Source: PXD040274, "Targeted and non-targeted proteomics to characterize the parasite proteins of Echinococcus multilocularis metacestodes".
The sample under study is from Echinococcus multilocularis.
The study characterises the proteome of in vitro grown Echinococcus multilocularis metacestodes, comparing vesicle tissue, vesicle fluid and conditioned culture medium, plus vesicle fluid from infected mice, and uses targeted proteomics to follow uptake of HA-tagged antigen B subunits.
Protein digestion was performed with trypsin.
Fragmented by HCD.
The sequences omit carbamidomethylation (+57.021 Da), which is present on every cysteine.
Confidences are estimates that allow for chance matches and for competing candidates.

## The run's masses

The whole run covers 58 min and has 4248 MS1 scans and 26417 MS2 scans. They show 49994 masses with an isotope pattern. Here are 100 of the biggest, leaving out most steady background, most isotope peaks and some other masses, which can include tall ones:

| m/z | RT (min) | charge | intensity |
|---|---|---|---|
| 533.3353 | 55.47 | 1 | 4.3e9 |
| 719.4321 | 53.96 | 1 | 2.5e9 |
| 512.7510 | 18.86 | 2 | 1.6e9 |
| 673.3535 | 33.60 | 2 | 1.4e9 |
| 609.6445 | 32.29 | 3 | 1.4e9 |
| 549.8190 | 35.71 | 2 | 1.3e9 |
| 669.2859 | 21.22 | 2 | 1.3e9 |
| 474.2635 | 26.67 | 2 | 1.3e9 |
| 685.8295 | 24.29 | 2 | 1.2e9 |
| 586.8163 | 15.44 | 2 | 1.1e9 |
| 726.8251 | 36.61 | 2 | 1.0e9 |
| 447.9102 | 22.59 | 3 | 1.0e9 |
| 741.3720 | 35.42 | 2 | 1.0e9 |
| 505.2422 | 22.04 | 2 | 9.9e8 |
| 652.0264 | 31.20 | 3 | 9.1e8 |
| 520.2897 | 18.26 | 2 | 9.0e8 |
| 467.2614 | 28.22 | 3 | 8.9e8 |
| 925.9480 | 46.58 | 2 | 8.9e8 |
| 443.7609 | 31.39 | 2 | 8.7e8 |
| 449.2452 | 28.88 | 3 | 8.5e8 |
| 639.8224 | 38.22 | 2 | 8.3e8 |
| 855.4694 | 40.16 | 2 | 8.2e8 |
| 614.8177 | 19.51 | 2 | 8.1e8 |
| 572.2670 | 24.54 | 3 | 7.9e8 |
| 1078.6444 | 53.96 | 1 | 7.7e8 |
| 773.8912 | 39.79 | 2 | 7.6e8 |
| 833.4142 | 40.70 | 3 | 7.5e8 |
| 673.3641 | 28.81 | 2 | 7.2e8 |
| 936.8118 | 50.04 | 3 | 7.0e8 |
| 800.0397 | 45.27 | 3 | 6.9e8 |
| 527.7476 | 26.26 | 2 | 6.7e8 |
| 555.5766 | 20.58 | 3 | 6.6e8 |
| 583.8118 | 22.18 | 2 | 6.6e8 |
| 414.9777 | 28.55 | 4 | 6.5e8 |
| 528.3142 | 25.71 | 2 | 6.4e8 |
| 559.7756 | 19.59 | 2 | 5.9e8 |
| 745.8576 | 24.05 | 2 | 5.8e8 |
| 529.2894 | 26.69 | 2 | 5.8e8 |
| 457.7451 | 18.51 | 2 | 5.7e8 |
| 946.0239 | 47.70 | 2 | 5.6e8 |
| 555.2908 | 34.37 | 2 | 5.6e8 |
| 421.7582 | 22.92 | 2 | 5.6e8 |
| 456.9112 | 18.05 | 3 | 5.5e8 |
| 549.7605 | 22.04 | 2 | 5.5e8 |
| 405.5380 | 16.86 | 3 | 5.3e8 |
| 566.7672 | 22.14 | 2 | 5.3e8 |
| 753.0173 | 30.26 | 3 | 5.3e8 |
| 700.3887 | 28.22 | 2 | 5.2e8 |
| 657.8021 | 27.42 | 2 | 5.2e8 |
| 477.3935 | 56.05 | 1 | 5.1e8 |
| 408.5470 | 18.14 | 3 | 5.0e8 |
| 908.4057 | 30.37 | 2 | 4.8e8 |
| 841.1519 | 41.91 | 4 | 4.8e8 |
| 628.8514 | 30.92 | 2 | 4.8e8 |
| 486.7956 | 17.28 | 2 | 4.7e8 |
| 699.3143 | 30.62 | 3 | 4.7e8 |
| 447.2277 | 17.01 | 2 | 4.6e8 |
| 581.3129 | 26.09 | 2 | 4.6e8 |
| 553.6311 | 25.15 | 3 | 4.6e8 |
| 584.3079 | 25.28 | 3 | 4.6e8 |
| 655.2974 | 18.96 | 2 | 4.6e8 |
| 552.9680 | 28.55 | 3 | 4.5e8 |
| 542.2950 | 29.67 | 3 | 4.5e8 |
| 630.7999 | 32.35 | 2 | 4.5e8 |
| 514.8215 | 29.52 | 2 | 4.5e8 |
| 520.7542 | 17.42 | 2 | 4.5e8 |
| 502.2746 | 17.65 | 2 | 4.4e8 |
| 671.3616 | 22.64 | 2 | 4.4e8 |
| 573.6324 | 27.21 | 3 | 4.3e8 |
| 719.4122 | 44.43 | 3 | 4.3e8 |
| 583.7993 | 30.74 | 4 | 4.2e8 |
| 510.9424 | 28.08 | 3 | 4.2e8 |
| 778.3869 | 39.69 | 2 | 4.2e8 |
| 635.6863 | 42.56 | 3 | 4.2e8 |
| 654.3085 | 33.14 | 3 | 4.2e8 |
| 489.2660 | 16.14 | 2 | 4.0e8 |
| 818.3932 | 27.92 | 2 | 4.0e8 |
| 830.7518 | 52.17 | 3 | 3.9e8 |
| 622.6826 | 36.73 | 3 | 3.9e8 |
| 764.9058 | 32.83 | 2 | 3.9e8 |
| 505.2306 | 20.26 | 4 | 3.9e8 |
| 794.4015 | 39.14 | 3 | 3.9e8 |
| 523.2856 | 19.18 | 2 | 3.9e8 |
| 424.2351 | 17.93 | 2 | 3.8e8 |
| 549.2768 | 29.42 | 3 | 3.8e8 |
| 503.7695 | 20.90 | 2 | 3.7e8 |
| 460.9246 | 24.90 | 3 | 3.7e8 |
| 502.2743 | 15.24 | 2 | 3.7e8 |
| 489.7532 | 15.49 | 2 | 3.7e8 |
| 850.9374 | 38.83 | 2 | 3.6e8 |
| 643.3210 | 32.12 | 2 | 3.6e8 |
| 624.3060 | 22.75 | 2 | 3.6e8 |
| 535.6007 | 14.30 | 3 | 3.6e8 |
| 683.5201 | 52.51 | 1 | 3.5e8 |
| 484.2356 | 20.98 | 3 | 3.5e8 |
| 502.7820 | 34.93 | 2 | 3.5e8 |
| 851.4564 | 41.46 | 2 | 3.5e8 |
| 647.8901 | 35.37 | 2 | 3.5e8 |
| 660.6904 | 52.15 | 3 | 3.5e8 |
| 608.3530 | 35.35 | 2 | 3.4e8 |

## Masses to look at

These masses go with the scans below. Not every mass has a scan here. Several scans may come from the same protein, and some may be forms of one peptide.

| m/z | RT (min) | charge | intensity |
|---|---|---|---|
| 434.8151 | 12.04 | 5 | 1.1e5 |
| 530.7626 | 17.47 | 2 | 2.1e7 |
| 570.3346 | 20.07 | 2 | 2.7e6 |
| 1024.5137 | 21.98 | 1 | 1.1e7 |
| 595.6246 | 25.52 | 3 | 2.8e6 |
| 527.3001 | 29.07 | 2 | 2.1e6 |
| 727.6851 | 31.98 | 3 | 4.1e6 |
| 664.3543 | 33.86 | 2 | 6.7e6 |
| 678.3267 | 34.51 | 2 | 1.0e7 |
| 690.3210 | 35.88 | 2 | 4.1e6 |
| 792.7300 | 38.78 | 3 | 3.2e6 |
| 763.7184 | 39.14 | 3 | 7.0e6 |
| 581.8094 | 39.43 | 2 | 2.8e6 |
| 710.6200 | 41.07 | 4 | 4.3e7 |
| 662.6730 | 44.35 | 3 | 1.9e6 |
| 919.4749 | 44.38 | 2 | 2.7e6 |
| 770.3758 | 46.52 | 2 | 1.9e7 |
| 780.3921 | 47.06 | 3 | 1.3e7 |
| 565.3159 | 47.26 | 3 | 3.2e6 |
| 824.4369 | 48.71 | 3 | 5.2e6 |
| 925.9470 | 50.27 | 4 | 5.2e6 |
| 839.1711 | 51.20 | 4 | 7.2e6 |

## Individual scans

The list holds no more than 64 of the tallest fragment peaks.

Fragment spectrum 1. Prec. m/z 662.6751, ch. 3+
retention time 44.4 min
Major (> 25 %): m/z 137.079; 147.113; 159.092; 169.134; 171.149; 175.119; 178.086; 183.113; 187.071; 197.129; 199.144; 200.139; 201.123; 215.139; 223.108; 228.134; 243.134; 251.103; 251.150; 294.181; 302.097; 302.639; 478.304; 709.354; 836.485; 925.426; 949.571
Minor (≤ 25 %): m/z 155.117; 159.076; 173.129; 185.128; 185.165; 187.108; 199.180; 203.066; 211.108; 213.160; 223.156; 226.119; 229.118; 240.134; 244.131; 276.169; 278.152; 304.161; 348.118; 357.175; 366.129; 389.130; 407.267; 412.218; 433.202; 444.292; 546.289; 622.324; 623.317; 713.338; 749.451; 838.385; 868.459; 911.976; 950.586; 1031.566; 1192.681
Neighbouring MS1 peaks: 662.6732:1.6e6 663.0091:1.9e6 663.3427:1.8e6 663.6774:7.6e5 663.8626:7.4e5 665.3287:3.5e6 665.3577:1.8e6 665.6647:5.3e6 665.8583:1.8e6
ID: YSDADLEDKISASIALFK
Confidence: confident
Identified fragments: y1 at 147.113 | y2 at 294.181 | y3 at 407.267 | y4 at 478.304 | y7 at 749.451 | y8 at 836.485 | y9 at 949.571 | y11 at 1192.681 | y16^2 at 868.459 | y17^2 at 911.976 | b2 at 251.103 | b3 at 366.129 | y2-H2O at 276.169 | b3-H2O at 348.118 | a2 at 223.108 | internal DAD at 302.097 | internal SDAD at 389.130

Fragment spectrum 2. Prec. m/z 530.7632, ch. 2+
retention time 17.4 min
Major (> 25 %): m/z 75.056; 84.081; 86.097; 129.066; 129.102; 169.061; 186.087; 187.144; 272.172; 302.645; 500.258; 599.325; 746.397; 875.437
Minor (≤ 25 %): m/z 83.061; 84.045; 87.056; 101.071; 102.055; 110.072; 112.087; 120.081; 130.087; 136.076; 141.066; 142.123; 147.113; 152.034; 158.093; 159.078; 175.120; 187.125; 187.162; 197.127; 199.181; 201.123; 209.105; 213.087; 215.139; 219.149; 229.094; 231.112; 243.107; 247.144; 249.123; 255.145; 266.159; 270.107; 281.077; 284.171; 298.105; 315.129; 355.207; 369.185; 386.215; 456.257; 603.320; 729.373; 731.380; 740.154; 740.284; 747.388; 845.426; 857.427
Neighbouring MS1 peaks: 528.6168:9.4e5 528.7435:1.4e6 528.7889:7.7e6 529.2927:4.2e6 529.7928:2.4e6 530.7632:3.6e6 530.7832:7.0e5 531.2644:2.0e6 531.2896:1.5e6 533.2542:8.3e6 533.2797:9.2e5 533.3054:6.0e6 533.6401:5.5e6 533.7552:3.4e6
ID: GQEFVNNPR
Confidence: confident
Identified fragments: y1 at 175.120 | y2 at 272.172 | y3 at 386.215 | y4 at 500.258 | y5 at 599.325 | y6 at 746.397 | y7 at 875.437 | b2 at 186.087 | b3 at 315.129 | y2-NH3 at 255.145 | y3-NH3 at 369.185 | y6-NH3 at 729.373 | y7-H2O at 857.427 | b2-NH3 at 169.061 | b3-NH3 at 298.105 | a2 at 158.093 | internal FV-CO at 219.149 | internal NN at 229.094 | internal FV at 247.144 | immonium E-H2O at 84.045 | immonium N at 87.056 | immonium Q at 101.071 | immonium E at 102.055 | immonium R-NH3 at 112.087 | immonium F at 120.081

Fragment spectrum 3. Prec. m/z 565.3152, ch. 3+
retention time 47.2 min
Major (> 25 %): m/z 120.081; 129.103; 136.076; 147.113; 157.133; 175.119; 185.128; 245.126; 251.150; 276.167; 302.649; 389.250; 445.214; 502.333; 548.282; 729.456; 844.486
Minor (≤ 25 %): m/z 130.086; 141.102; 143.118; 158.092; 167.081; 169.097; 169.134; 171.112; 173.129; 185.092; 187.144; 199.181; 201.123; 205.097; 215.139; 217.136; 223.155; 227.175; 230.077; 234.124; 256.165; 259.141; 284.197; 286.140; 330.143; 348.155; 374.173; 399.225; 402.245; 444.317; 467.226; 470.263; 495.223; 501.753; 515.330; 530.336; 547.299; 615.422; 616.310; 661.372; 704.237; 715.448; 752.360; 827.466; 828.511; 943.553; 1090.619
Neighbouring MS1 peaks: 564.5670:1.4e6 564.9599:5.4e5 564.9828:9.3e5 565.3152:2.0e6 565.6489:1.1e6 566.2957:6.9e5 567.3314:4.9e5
ID: ALAPSYFVDNLLLTR via the M+1 peak
Confidence: confident
Identified fragments: y1 at 175.119 | y2 at 276.167 | y3 at 389.250 | y4 at 502.333 | y5 at 615.422 | y6 at 729.456 | y7 at 844.486 | y8 at 943.553 | y9 at 1090.619 | b2 at 185.128 | b3 at 256.165 | y1-NH3 at 158.092 | y2-NH3 at 259.141 | y7-NH3 at 827.466 | a2 at 157.133 | internal AP-CO at 141.102 | internal PS-H2O at 167.081 | internal AP at 169.097 | internal PS at 185.092 | internal LT-CO at 187.144 | internal LL-CO at 199.181 | internal LT at 215.139 | internal LL at 227.175 | internal DN at 230.077 | internal PSY-H2O at 330.143 | internal PSY at 348.155 | internal PSYF at 495.223 | immonium F at 120.081 | immonium Y at 136.076

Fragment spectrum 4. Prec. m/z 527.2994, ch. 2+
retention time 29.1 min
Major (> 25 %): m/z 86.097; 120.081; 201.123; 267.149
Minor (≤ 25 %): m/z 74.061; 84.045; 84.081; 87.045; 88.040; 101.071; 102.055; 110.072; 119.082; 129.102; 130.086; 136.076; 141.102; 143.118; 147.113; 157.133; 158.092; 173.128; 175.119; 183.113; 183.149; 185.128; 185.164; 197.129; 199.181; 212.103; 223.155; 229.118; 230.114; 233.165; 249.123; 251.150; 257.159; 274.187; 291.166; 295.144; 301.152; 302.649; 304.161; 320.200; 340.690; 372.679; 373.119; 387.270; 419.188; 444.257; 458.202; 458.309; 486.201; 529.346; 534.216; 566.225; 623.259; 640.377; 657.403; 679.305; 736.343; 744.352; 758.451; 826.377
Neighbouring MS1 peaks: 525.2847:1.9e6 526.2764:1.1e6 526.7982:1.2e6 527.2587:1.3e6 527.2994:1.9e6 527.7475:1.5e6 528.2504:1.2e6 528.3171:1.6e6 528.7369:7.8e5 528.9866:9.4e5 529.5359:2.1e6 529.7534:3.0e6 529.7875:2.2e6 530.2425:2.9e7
ID: FFTQAAIVR via the M+1 peak
Confidence: confident
Identified fragments: y1 at 175.119 | y2 at 274.187 | y3 at 387.270 | y4 at 458.309 | y5 at 529.346 | y6 at 657.403 | y7 at 758.451 | b2 at 295.144 | y1-NH3 at 158.092 | y2-NH3 at 257.159 | y6-NH3 at 640.377 | y8-H2O^2 at 444.257 | a2 at 267.149 | internal AI-CO at 157.133 | internal AI at 185.128 | internal TQ-H2O at 212.103 | internal TQ at 230.114 | internal FT at 249.123 | internal TQA at 301.152 | immonium T at 74.061 | immonium Q-NH3 at 84.045 | immonium L/I at 86.097 | immonium Q at 101.071 | immonium F at 120.081

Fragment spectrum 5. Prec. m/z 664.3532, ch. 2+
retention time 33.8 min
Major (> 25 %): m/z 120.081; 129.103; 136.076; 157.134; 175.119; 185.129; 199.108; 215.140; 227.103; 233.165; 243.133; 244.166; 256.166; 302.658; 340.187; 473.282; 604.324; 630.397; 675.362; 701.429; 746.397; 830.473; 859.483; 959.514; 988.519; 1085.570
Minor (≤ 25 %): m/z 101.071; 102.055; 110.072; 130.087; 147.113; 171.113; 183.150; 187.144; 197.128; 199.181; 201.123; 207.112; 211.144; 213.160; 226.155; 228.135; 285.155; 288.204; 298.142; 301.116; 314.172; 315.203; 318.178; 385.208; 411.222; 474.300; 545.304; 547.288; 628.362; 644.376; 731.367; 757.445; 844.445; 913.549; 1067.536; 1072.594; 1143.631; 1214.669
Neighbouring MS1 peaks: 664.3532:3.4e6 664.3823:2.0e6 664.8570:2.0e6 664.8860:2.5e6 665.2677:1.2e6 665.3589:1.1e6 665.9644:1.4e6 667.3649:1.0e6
ID: LEPELAAMGQLR
Confidence: confident
Identified fragments: y1 at 175.119 | y2 at 288.204 | y4 at 473.282 | y5 at 604.324 | y6 at 675.362 | y7 at 746.397 | y8 at 859.483 | y9 at 988.519 | y10 at 1085.570 | b2 at 243.133 | b3 at 340.187 | a2 at 215.140 | internal LAA at 256.166 | internal ELA at 314.172 | internal ELAA at 385.208 | internal PELA at 411.222 | immonium Q at 101.071 | immonium E at 102.055
Another precursor seems to contribute: GDLGAGVLVNLNGK (2+), giving y1 at 147.113 | y3 at 318.178 | y5 at 545.304 | y6 at 644.376 | y9 at 913.549

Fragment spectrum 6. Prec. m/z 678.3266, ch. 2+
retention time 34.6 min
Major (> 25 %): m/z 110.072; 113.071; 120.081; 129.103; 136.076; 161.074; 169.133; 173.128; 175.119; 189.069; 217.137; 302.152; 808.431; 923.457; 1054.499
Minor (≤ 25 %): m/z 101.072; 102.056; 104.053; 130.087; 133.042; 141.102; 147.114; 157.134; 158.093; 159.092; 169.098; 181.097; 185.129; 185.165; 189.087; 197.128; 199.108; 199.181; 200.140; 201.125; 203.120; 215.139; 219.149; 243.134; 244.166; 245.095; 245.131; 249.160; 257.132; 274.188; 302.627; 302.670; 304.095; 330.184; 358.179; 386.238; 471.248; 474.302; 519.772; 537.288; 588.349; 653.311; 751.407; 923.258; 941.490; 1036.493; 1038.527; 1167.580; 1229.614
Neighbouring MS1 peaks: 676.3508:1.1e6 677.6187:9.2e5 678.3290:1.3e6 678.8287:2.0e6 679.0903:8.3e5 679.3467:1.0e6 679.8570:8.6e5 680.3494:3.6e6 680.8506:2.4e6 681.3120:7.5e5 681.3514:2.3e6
ID: GMLMDGYNSLVR
Confidence: confident
Identified fragments: y1 at 175.119 | y2 at 274.188 | y4 at 474.302 | y5 at 588.349 | y6 at 751.407 | y7 at 808.431 | y8 at 923.457 | y9 at 1054.499 | y10 at 1167.580 | b2 at 189.069 | b3 at 302.152 | y1-NH3 at 158.093 | y9-H2O at 1036.493 | a2 at 161.074 | internal SL-CO at 173.128 | internal SL at 201.125 | internal ML-CO at 217.137 | internal ML at 245.131 | internal MDG at 304.095 | immonium M at 104.053 | immonium Y at 136.076

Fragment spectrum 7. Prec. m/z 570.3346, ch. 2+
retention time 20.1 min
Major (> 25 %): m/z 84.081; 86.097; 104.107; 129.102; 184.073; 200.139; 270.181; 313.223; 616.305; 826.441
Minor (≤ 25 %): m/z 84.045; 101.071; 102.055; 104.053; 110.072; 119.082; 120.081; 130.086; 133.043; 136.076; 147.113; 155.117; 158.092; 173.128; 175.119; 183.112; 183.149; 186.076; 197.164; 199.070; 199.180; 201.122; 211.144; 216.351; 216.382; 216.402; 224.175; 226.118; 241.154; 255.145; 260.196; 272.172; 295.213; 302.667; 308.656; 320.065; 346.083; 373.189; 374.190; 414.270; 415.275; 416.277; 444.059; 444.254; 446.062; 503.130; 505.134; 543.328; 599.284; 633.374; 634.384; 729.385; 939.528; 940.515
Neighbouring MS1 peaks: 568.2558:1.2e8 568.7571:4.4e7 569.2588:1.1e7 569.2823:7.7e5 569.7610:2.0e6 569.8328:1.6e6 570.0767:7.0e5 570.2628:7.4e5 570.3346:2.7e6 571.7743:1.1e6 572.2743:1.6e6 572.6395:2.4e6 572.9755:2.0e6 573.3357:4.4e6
ID: AKLPLPQSER via the M+1 peak
Confidence: confident
Identified fragments: y1 at 175.119 | y5 at 616.305 | y5^2 at 308.656 | y6 at 729.385 | y7 at 826.441 | y8 at 939.528 | b2 at 200.139 | b3 at 313.223 | y1-NH3 at 158.092 | y5-NH3 at 599.284 | b2-NH3 at 183.112 | b3-H2O at 295.213 | immonium E-H2O at 84.045 | immonium K-NH3 at 84.081 | immonium L/I at 86.097 | immonium Q at 101.071 | immonium E at 102.055

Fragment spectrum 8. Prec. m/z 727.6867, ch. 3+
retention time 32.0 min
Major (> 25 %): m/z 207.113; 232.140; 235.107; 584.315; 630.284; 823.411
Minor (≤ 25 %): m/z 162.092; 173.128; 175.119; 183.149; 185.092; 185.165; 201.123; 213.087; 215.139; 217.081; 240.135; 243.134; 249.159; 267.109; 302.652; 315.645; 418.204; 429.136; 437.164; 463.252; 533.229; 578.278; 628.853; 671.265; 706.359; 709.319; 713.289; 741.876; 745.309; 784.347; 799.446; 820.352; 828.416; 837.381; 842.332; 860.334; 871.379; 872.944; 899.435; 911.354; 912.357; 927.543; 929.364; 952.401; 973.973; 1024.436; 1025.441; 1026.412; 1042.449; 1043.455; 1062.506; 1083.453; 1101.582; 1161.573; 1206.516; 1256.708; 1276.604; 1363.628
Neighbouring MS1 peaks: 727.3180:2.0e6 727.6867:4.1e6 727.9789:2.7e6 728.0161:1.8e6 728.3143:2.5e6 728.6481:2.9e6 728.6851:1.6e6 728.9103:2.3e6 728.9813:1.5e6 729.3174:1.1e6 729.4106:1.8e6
ID: SFSDVYALCVSRPDPQSPR
Confidence: fairly confident
Identified fragments: y1 at 175.119 | y5 at 584.315 | y12^2 at 706.359 | y13^2 at 741.876 | y14^2 at 823.411 | y15^2 at 872.944 | y17^2 at 973.973 | b2 at 235.107 | b4 at 437.164 | b9 at 1043.455 | b9-H2O at 1025.441 | a2 at 207.113
Another precursor seems to contribute: TDDIMHESIYIDDPDADGR (3+), giving b2 at 217.081 | y2 at 232.140 | y4 at 418.204 | y5 at 533.229 | y6 at 630.284 | b6 at 713.289 | y7 at 745.309 | b7 at 842.332 | y8 at 860.334 | b8 at 929.364 | b9 at 1042.449

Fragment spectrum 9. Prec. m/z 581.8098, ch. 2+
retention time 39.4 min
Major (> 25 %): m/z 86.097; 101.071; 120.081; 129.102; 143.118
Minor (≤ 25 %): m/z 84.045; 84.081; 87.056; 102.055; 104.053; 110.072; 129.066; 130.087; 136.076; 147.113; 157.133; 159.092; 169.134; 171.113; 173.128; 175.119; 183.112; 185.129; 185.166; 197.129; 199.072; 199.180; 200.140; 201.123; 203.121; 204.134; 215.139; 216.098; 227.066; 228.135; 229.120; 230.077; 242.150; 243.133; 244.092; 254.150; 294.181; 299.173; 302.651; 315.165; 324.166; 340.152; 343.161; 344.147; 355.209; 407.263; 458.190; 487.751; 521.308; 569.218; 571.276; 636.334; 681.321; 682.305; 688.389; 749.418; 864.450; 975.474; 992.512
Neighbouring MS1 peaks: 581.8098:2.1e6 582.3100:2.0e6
ID: GLQDLDNLFK
Confidence: confident
Identified fragments: y1 at 147.113 | y2 at 294.181 | y3 at 407.263 | y4 at 521.308 | y5 at 636.334 | y6 at 749.418 | y7 at 864.450 | y8 at 992.512 | b2 at 171.113 | b3 at 299.173 | y1-H2O at 129.102 | y1-NH3 at 130.087 | y8-NH3 at 975.474 | y8-H2O^2 at 487.751 | a2 at 143.118 | internal NL-CO at 200.140 | internal DL-CO at 201.123 | internal QD-CO at 216.098 | internal NL at 228.135 | internal DL at 229.120 | internal DN at 230.077 | internal LQ at 242.150 | internal QD at 244.092 | internal LDN at 343.161 | internal DLD at 344.147 | internal DLDN at 458.190 | immonium Q-NH3 at 84.045 | immonium K-NH3 at 84.081 | immonium L/I at 86.097 | immonium N at 87.056 | immonium Q at 101.071 | immonium F at 120.081

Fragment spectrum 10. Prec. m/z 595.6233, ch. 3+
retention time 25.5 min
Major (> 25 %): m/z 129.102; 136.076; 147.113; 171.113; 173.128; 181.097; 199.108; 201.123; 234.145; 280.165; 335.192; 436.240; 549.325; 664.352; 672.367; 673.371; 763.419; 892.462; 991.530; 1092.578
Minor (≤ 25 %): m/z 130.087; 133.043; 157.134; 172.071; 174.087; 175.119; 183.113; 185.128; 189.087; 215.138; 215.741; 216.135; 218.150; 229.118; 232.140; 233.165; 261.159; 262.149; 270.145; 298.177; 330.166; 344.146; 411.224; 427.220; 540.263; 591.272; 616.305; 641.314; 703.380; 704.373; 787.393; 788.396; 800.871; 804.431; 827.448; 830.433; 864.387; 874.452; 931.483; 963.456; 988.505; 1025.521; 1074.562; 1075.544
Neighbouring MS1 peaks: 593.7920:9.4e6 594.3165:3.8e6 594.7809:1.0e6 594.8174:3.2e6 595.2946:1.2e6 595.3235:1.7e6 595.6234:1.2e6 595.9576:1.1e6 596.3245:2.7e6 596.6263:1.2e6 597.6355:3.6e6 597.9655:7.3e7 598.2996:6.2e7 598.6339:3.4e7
ID: IASGQDHLVCLTEEGR
Confidence: fairly confident
Identified fragments: y1 at 175.119 | y2 at 232.140 | y3^2 at 181.097 | y5 at 591.272 | y7 at 864.387 | y8 at 963.456 | y14^2 at 800.871 | b2 at 185.128 | a2 at 157.134 | immonium C(cam) at 133.043

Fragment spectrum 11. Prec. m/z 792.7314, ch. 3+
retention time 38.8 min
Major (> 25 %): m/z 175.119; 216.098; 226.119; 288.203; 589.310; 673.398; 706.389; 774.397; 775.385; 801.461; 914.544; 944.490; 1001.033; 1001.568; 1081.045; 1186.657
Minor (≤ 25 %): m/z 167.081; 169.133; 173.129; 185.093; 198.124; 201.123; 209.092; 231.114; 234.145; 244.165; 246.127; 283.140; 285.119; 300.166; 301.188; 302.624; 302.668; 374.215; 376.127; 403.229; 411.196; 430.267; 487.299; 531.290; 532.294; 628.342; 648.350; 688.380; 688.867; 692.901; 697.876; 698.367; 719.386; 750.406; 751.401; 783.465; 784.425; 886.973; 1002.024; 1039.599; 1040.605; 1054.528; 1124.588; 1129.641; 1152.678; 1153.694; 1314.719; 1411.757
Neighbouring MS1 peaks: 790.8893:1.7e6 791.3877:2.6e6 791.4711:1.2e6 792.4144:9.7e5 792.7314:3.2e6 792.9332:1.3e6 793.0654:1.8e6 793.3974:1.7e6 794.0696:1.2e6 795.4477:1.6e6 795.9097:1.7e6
ID: TNCIDCLDRTNVLQSVLAQR
Confidence: confident
Identified fragments: y1 at 175.119 | y3 at 374.215 | y4 at 487.299 | y6 at 673.398 | y7 at 801.461 | y8 at 914.544 | y12^2 at 692.901 | y15^2 at 886.973 | y16^2 at 944.490 | y17^2 at 1001.033 | y18^2 at 1081.045 | b2 at 216.098 | b3 at 376.127 | y7-NH3 at 784.425
Another precursor seems to contribute: ATPQGQSILVWDLR (2+), giving y2 at 288.203 | y3 at 403.229 | y4 at 589.310 | y5 at 688.380 | y9 at 1129.641 | y10 at 1186.657 | y11 at 1314.719

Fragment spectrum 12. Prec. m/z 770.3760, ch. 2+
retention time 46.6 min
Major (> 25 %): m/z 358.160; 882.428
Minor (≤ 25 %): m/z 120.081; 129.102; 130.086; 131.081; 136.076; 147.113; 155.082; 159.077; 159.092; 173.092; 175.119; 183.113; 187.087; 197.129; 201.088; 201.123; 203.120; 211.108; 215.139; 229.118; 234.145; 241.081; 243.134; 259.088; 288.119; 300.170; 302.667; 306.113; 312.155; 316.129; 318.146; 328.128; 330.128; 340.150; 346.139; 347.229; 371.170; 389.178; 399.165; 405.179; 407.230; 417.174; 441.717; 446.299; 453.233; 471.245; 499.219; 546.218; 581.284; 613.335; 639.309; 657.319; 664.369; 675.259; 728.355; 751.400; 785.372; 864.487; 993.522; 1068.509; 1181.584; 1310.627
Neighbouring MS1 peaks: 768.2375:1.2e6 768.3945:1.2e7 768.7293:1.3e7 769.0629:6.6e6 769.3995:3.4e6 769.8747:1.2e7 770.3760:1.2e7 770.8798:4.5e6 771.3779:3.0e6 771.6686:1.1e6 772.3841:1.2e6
ID: EVELWPGFGMAFR via the M+1 peak
Confidence: confident
Identified fragments: y1 at 175.119 | y5 at 581.284 | y6 at 728.355 | y7 at 785.372 | y8 at 882.428 | y8^2 at 441.717 | y9 at 1068.509 | y10 at 1181.584 | y11 at 1310.627 | b2 at 229.118 | b3 at 358.160 | b4 at 471.245 | b5 at 657.319 | b2-H2O at 211.108 | b3-H2O at 340.150 | b4-H2O at 453.233 | b5-H2O at 639.309 | a2 at 201.123 | internal PG at 155.082 | internal EL-CO at 215.139 | internal EL at 243.134 | internal LW at 300.170 | immonium F at 120.081 | immonium W at 159.092

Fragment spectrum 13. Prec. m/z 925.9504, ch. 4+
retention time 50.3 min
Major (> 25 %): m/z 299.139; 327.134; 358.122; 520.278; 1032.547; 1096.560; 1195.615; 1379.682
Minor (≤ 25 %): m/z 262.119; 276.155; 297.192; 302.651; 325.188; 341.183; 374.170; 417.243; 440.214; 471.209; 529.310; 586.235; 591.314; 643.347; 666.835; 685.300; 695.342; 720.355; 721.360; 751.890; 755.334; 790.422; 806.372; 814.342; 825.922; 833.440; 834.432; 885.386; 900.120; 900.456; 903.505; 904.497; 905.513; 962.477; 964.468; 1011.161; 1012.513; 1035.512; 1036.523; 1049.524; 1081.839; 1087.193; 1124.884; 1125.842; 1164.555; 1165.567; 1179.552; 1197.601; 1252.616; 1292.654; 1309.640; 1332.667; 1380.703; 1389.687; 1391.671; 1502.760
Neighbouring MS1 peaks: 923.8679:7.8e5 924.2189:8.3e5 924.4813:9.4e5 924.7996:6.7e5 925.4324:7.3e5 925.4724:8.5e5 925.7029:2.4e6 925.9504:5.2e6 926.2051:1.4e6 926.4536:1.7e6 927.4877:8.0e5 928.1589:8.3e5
ID: YYLNNFADGFRQDAFNLFLGHYEIFNPVTGR via the M+2 peak
Confidence: tentative
Not ruled out: YYLNN(deam)FADGFRQDAFNLFLGHYEIFNPVTGR via the M+1 peak, doubtful; YYLN(deam)NFADGFRQDAFNLFLGHYEIFNPVTGR via the M+1 peak, doubtful
Identified fragments for the leading candidate: y5 at 529.310 | y6 at 643.347 | y7 at 790.422 | y8 at 903.505 | y9 at 1032.547 | y10 at 1195.615 | y11 at 1332.667 | y11^2 at 666.835 | y12 at 1389.687 | y12^2 at 695.342 | y13 at 1502.760 | y13^2 at 751.890 | y17^2 at 1012.513 | y23^3 at 900.120 | y26^3 at 1011.161 | y28^3 at 1087.193 | y29^3 at 1124.884 | b2 at 327.134 | b3 at 440.214 | y19-H2O^2 at 1096.560 | a2 at 299.139 | internal NF at 262.119 | y23^3 M+1 at 900.456

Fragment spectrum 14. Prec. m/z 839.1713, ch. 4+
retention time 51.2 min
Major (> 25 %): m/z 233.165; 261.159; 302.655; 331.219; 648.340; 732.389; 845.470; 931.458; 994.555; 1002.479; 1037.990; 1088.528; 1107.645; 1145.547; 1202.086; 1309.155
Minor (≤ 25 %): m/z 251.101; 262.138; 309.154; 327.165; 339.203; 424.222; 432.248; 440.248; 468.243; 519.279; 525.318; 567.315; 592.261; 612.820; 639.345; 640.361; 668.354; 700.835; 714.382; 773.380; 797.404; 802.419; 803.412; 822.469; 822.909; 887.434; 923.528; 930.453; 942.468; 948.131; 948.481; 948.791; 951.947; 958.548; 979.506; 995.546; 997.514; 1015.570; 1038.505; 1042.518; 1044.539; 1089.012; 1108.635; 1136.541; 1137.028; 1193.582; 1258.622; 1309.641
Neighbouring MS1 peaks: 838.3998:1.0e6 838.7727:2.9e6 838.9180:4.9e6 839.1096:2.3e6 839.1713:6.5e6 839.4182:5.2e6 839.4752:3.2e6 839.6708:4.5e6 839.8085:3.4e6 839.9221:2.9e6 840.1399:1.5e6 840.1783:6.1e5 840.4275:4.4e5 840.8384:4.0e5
ID: FLYSPQTLLNTATEEVEQVEKEVEEDRR via the M+1 peak
Confidence: confident
Identified fragments: y2 at 331.219 | y6 at 803.412 | y12^2 at 773.380 | y13^2 at 822.909 | y14^2 at 887.434 | y15^2 at 951.947 | y16^2 at 1002.479 | y17^2 at 1037.990 | y18^2 at 1088.528 | y19^2 at 1145.547 | y20^2 at 1202.086 | y21^2 at 1258.622 | y22^2 at 1309.155 | y24^3 at 948.131 | b2 at 261.159 | b3 at 424.222 | y8-H2O at 1042.518 | y19-H2O^2 at 1136.541 | y19-NH3^2 at 1137.028 | y20-NH3^2 at 1193.582 | a2 at 233.165 | internal PQT-H2O at 309.154 | internal PQT at 327.165 | internal PQTL at 440.248

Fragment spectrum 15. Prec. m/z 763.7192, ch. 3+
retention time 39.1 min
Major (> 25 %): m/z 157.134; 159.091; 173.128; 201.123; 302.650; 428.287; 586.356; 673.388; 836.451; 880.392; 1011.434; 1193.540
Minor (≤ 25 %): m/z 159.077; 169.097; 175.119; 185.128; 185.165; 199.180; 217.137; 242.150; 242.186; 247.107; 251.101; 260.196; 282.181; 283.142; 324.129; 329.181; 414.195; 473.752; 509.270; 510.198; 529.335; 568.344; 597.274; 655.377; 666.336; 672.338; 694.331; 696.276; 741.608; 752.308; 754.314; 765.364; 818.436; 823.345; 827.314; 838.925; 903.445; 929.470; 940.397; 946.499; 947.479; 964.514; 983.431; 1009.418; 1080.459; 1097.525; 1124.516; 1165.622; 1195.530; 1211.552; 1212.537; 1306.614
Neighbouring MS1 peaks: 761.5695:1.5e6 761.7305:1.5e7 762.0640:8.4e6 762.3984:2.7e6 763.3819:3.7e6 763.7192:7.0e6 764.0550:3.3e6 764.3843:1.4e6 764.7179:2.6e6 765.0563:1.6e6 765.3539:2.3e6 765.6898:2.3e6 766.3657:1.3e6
ID: ALWADHADMLSLQYSGTPALK via the M+1 peak
Confidence: confident
Identified fragments: y2 at 260.196 | y4 at 428.287 | y5 at 529.335 | y6 at 586.356 | y7 at 673.388 | y8 at 836.451 | y9 at 964.514 | b2 at 185.128 | b6 at 694.331 | b7 at 765.364 | b8 at 880.392 | b9 at 1011.434 | b10 at 1124.516 | b11 at 1211.552 | y2-H2O at 242.186 | y6-H2O at 568.344 | y7-H2O at 655.377 | y8-H2O at 818.436 | y9-H2O at 946.499 | y9-NH3 at 947.479 | y9-H2O^2 at 473.752 | b11-H2O at 1193.540 | b11-H2O^2 at 597.274 | b12-H2O at 1306.614 | a2 at 157.134 | a6 at 666.336 | internal GT at 159.077 | internal PA at 169.097 | internal LS-CO at 173.128 | internal LS at 201.123 | internal LQ at 242.150 | internal YS at 251.101 | internal PAL at 282.181 | internal ADH at 324.129 | internal SLQ at 329.181 | immonium W at 159.091

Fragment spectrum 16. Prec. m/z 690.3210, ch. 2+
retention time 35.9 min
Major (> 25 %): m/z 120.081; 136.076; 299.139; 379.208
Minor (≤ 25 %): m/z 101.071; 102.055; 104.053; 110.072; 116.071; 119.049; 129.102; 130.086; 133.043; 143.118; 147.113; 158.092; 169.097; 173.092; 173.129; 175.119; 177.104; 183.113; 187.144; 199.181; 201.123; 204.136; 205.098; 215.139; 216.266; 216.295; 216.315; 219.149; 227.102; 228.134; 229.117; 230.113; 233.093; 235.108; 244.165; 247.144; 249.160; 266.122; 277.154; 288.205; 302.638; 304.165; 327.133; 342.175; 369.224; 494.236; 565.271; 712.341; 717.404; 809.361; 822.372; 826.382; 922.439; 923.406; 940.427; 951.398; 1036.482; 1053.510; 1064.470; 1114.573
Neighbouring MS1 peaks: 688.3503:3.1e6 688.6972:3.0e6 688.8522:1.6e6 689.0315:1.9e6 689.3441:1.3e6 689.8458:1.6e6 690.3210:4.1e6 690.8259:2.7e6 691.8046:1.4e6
ID: YYLNNFADGFR
Confidence: confident
Identified fragments: y1 at 175.119 | y3 at 379.208 | y4 at 494.236 | y5 at 565.271 | y6 at 712.341 | y7 at 826.382 | y8 at 940.427 | y9 at 1053.510 | b2 at 327.133 | y1-NH3 at 158.092 | y7-NH3 at 809.361 | y8-NH3 at 923.406 | y9-NH3 at 1036.482 | a2 at 299.139 | internal GF-CO at 177.104 | internal GF at 205.098 | internal LN at 228.134 | internal YL-CO at 249.160 | internal YL at 277.154 | internal LNN at 342.175 | immonium F at 120.081 | immonium Y at 136.076

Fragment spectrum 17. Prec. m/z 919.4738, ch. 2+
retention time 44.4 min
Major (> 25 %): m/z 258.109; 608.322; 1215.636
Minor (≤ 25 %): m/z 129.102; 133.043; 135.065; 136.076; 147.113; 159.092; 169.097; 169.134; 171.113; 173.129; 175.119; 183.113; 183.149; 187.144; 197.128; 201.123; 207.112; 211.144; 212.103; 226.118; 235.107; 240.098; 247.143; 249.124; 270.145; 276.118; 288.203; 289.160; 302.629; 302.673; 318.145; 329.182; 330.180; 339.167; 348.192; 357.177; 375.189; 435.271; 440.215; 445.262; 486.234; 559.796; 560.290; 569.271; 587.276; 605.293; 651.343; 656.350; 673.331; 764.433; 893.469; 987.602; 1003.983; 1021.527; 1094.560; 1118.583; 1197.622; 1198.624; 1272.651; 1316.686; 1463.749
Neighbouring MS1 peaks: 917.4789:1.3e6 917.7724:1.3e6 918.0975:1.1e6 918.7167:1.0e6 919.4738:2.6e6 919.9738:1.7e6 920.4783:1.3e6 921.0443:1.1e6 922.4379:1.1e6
ID: SSTVFTPPQELSEFLR
Confidence: confident
Identified fragments: y1 at 175.119 | y2 at 288.203 | y3 at 435.271 | y5 at 651.343 | y6 at 764.433 | y7 at 893.469 | y8 at 1021.527 | y9 at 1118.583 | y9^2 at 559.796 | y10 at 1215.636 | y10^2 at 608.322 | y11 at 1316.686 | y12 at 1463.749 | b3 at 276.118 | b4 at 375.189 | y10-H2O at 1197.622 | b3-H2O at 258.109 | b4-H2O at 357.177 | b6-H2O at 605.293 | internal TV-CO at 173.129 | internal TV-H2O at 183.113 | internal TV at 201.123 | internal PQ at 226.118 | internal VF at 247.143 | internal FT at 249.124 | internal TVF-H2O at 330.180 | internal TVF at 348.192 | y10-H2O M+1 at 1198.624

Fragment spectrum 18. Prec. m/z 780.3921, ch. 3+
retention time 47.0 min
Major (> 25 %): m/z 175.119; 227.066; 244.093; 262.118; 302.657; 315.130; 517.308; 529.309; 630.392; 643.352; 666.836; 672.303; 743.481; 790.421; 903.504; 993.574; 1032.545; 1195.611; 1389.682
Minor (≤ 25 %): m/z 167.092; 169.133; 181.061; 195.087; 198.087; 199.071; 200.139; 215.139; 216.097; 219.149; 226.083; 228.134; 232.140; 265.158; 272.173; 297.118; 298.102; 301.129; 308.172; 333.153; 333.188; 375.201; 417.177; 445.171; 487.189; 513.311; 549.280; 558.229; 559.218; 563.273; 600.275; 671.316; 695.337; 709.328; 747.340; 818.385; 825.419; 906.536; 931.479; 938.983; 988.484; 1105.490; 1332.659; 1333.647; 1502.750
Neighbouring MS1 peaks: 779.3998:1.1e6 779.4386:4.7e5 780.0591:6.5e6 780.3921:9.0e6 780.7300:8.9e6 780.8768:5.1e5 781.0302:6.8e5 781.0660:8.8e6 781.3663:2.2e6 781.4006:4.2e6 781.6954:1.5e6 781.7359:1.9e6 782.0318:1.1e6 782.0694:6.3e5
ID: QDAFNLFLGHYEIFNPVTGR via the M+1 peak
Confidence: confident
Identified fragments: y1 at 175.119 | y2 at 232.140 | y3 at 333.188 | y5 at 529.309 | y5^2 at 265.158 | y6 at 643.352 | y7 at 790.421 | y8 at 903.504 | y9 at 1032.545 | y10 at 1195.611 | y11 at 1332.659 | y11^2 at 666.836 | y12 at 1389.682 | y14^2 at 825.419 | y16^2 at 938.983 | b2 at 244.093 | b3 at 315.130 | b2-H2O at 226.083 | b2-NH3 at 227.066 | b3-H2O at 297.118 | b3-NH3 at 298.102 | b4-NH3 at 445.171 | b5-H2O at 558.229 | b5-NH3 at 559.218 | b6-H2O at 671.316 | b6-NH3 at 672.303 | b7-H2O at 818.385 | b9-H2O at 988.484 | b10-H2O^2 at 563.273 | b12-H2O^2 at 709.328 | a2 at 216.097 | internal GH-CO at 167.092 | internal GH at 195.087 | internal NL-CO at 200.139 | internal NL at 228.134 | internal FN at 262.118 | internal HY at 301.129 | internal LGH at 308.172 | internal AFN at 333.153 | internal FNL at 375.201 | internal GHYE at 487.189

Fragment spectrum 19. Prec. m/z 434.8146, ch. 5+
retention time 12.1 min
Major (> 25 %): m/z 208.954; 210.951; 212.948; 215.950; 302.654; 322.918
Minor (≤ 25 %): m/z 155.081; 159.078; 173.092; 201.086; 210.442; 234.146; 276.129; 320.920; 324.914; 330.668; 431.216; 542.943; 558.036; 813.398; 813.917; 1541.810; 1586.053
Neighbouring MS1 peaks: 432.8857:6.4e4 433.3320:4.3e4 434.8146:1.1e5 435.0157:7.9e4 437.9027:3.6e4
ID: no confident match

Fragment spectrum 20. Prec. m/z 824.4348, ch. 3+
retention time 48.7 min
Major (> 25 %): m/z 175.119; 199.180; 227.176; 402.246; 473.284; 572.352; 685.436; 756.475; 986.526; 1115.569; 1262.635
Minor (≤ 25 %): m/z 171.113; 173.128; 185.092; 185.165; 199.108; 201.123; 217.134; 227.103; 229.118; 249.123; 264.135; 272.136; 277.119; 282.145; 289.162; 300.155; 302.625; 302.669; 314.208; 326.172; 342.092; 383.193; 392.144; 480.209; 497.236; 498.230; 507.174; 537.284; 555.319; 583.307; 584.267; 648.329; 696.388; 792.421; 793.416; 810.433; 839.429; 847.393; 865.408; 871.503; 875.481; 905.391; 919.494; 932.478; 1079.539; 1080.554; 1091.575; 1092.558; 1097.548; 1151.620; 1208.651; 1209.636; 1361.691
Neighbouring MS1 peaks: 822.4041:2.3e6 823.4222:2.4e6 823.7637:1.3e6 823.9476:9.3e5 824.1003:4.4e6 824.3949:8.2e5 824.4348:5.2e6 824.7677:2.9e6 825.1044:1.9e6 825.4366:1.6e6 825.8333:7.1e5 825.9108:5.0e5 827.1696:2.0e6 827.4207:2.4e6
ID: LLSPDGLNPTTVFEDDAIVALNR via the M+1 peak
Confidence: confident
Identified fragments: y1 at 175.119 | y2 at 289.162 | y3 at 402.246 | y4 at 473.284 | y5 at 572.352 | y6 at 685.436 | y7 at 756.475 | y8 at 871.503 | y9 at 986.526 | y10 at 1115.569 | y11 at 1262.635 | b2 at 227.176 | b3 at 314.208 | b6 at 583.307 | b7 at 696.388 | b8 at 810.433 | b12 at 1208.651 | y2-NH3 at 272.136 | y5-NH3 at 555.319 | y10-H2O at 1097.548 | b8-H2O at 792.421 | b8-NH3 at 793.416 | b11-H2O at 1091.575 | b11-NH3 at 1092.558 | a2 at 199.180 | internal GL at 171.113 | internal LS-CO at 173.128 | internal SP at 185.092 | internal PT at 199.108 | internal LS at 201.123 | internal FE-CO at 249.123 | internal FE at 277.119 | internal PTT-H2O at 282.145 | internal PTT at 300.155 | internal PDGL at 383.193 | internal FED at 392.144 | internal PDGLN at 497.236 | internal FEDD at 507.174

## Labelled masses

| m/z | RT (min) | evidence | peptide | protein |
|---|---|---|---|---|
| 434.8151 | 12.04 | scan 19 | unknown | - |
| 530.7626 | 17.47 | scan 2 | GQEFVNNPR | Phosphatidylinositol-3-phosphatase SAC1 (A0A068YNK7) |
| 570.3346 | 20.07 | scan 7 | AKLPLPQSER via the M+1 peak | Phosphatidylinositol-3-phosphatase SAC1 (A0A068YNK7) |
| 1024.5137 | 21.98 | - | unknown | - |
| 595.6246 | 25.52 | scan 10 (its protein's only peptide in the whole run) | IASGQDHLVCLTEEGR | Regulator of chromosome condensation (A0A068Y4U7) (rests on one peptide) |
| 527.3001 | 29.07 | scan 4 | FFTQAAIVR via the M+1 peak | Cullin 2 (A0A068YBE4) |
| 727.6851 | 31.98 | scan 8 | SFSDVYALCVSRPDPQSPR | Cullin 2 (A0A068YBE4) |
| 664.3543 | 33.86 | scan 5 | LEPELAAMGQLR | Phosphatidylinositol-3-phosphatase SAC1 (A0A068YNK7) |
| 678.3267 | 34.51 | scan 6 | GMLMDGYNSLVR | Phosphatidylinositol-3-phosphatase SAC1 (A0A068YNK7) |
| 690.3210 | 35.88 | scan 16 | YYLNNFADGFR | Phosphatidylinositol-3-phosphatase SAC1 (A0A068YNK7) |
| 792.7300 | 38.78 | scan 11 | TNCIDCLDRTNVLQSVLAQR | Phosphatidylinositol-3-phosphatase SAC1 (A0A068YNK7) |
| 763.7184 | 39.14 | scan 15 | ALWADHADMLSLQYSGTPALK via the M+1 peak | Phosphatidylinositol-3-phosphatase SAC1 (A0A068YNK7) |
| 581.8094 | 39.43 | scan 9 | GLQDLDNLFK | Cullin 2 (A0A068YBE4) |
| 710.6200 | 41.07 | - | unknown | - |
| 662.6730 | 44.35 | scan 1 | YSDADLEDKISASIALFK | Cullin 2 (A0A068YBE4) |
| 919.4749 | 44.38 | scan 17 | SSTVFTPPQELSEFLR | Cullin 2 (A0A068YBE4) |
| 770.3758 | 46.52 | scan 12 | EVELWPGFGMAFR via the M+1 peak | Phosphatidylinositol-3-phosphatase SAC1 (A0A068YNK7) |
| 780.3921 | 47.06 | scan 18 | QDAFNLFLGHYEIFNPVTGR via the M+1 peak | Phosphatidylinositol-3-phosphatase SAC1 (A0A068YNK7) |
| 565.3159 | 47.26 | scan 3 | ALAPSYFVDNLLLTR via the M+1 peak | Cullin 2 (A0A068YBE4) |
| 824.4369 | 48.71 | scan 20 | LLSPDGLNPTTVFEDDAIVALNR via the M+1 peak | Cullin 2 (A0A068YBE4) |
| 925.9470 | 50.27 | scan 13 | YYLNNFADGFRQDAFNLFLGHYEIFNPVTGR via the M+2 peak (uncertain) | Phosphatidylinositol-3-phosphatase SAC1 (A0A068YNK7), if the peptide is right |
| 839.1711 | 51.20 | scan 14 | FLYSPQTLLNTATEEVEQVEKEVEEDRR via the M+1 peak | Cullin 2 (A0A068YBE4) |

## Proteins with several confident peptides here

- Scans 1, 3, 4, 8, 9, 14, 17 and 20: 8 peptides of Cullin 2 (EmuJ_000981400, A0A068YBE4). These scans cover residues 38-56, 98-107, 336-350, 425-442, 540-555, 664-686 and 697-733 of its 792 residues.
- Scans 2, 5, 6, 7, 11, 12, 15, 16 and 18: 9 peptides of Phosphatidylinositol-3-phosphatase SAC1 (EmuJ_001151400, A0A068YNK7). These scans cover residues 386-397, 422-441, 461-494, 507-559 and 614-622 of its 626 residues. Scan 13 may belong here too.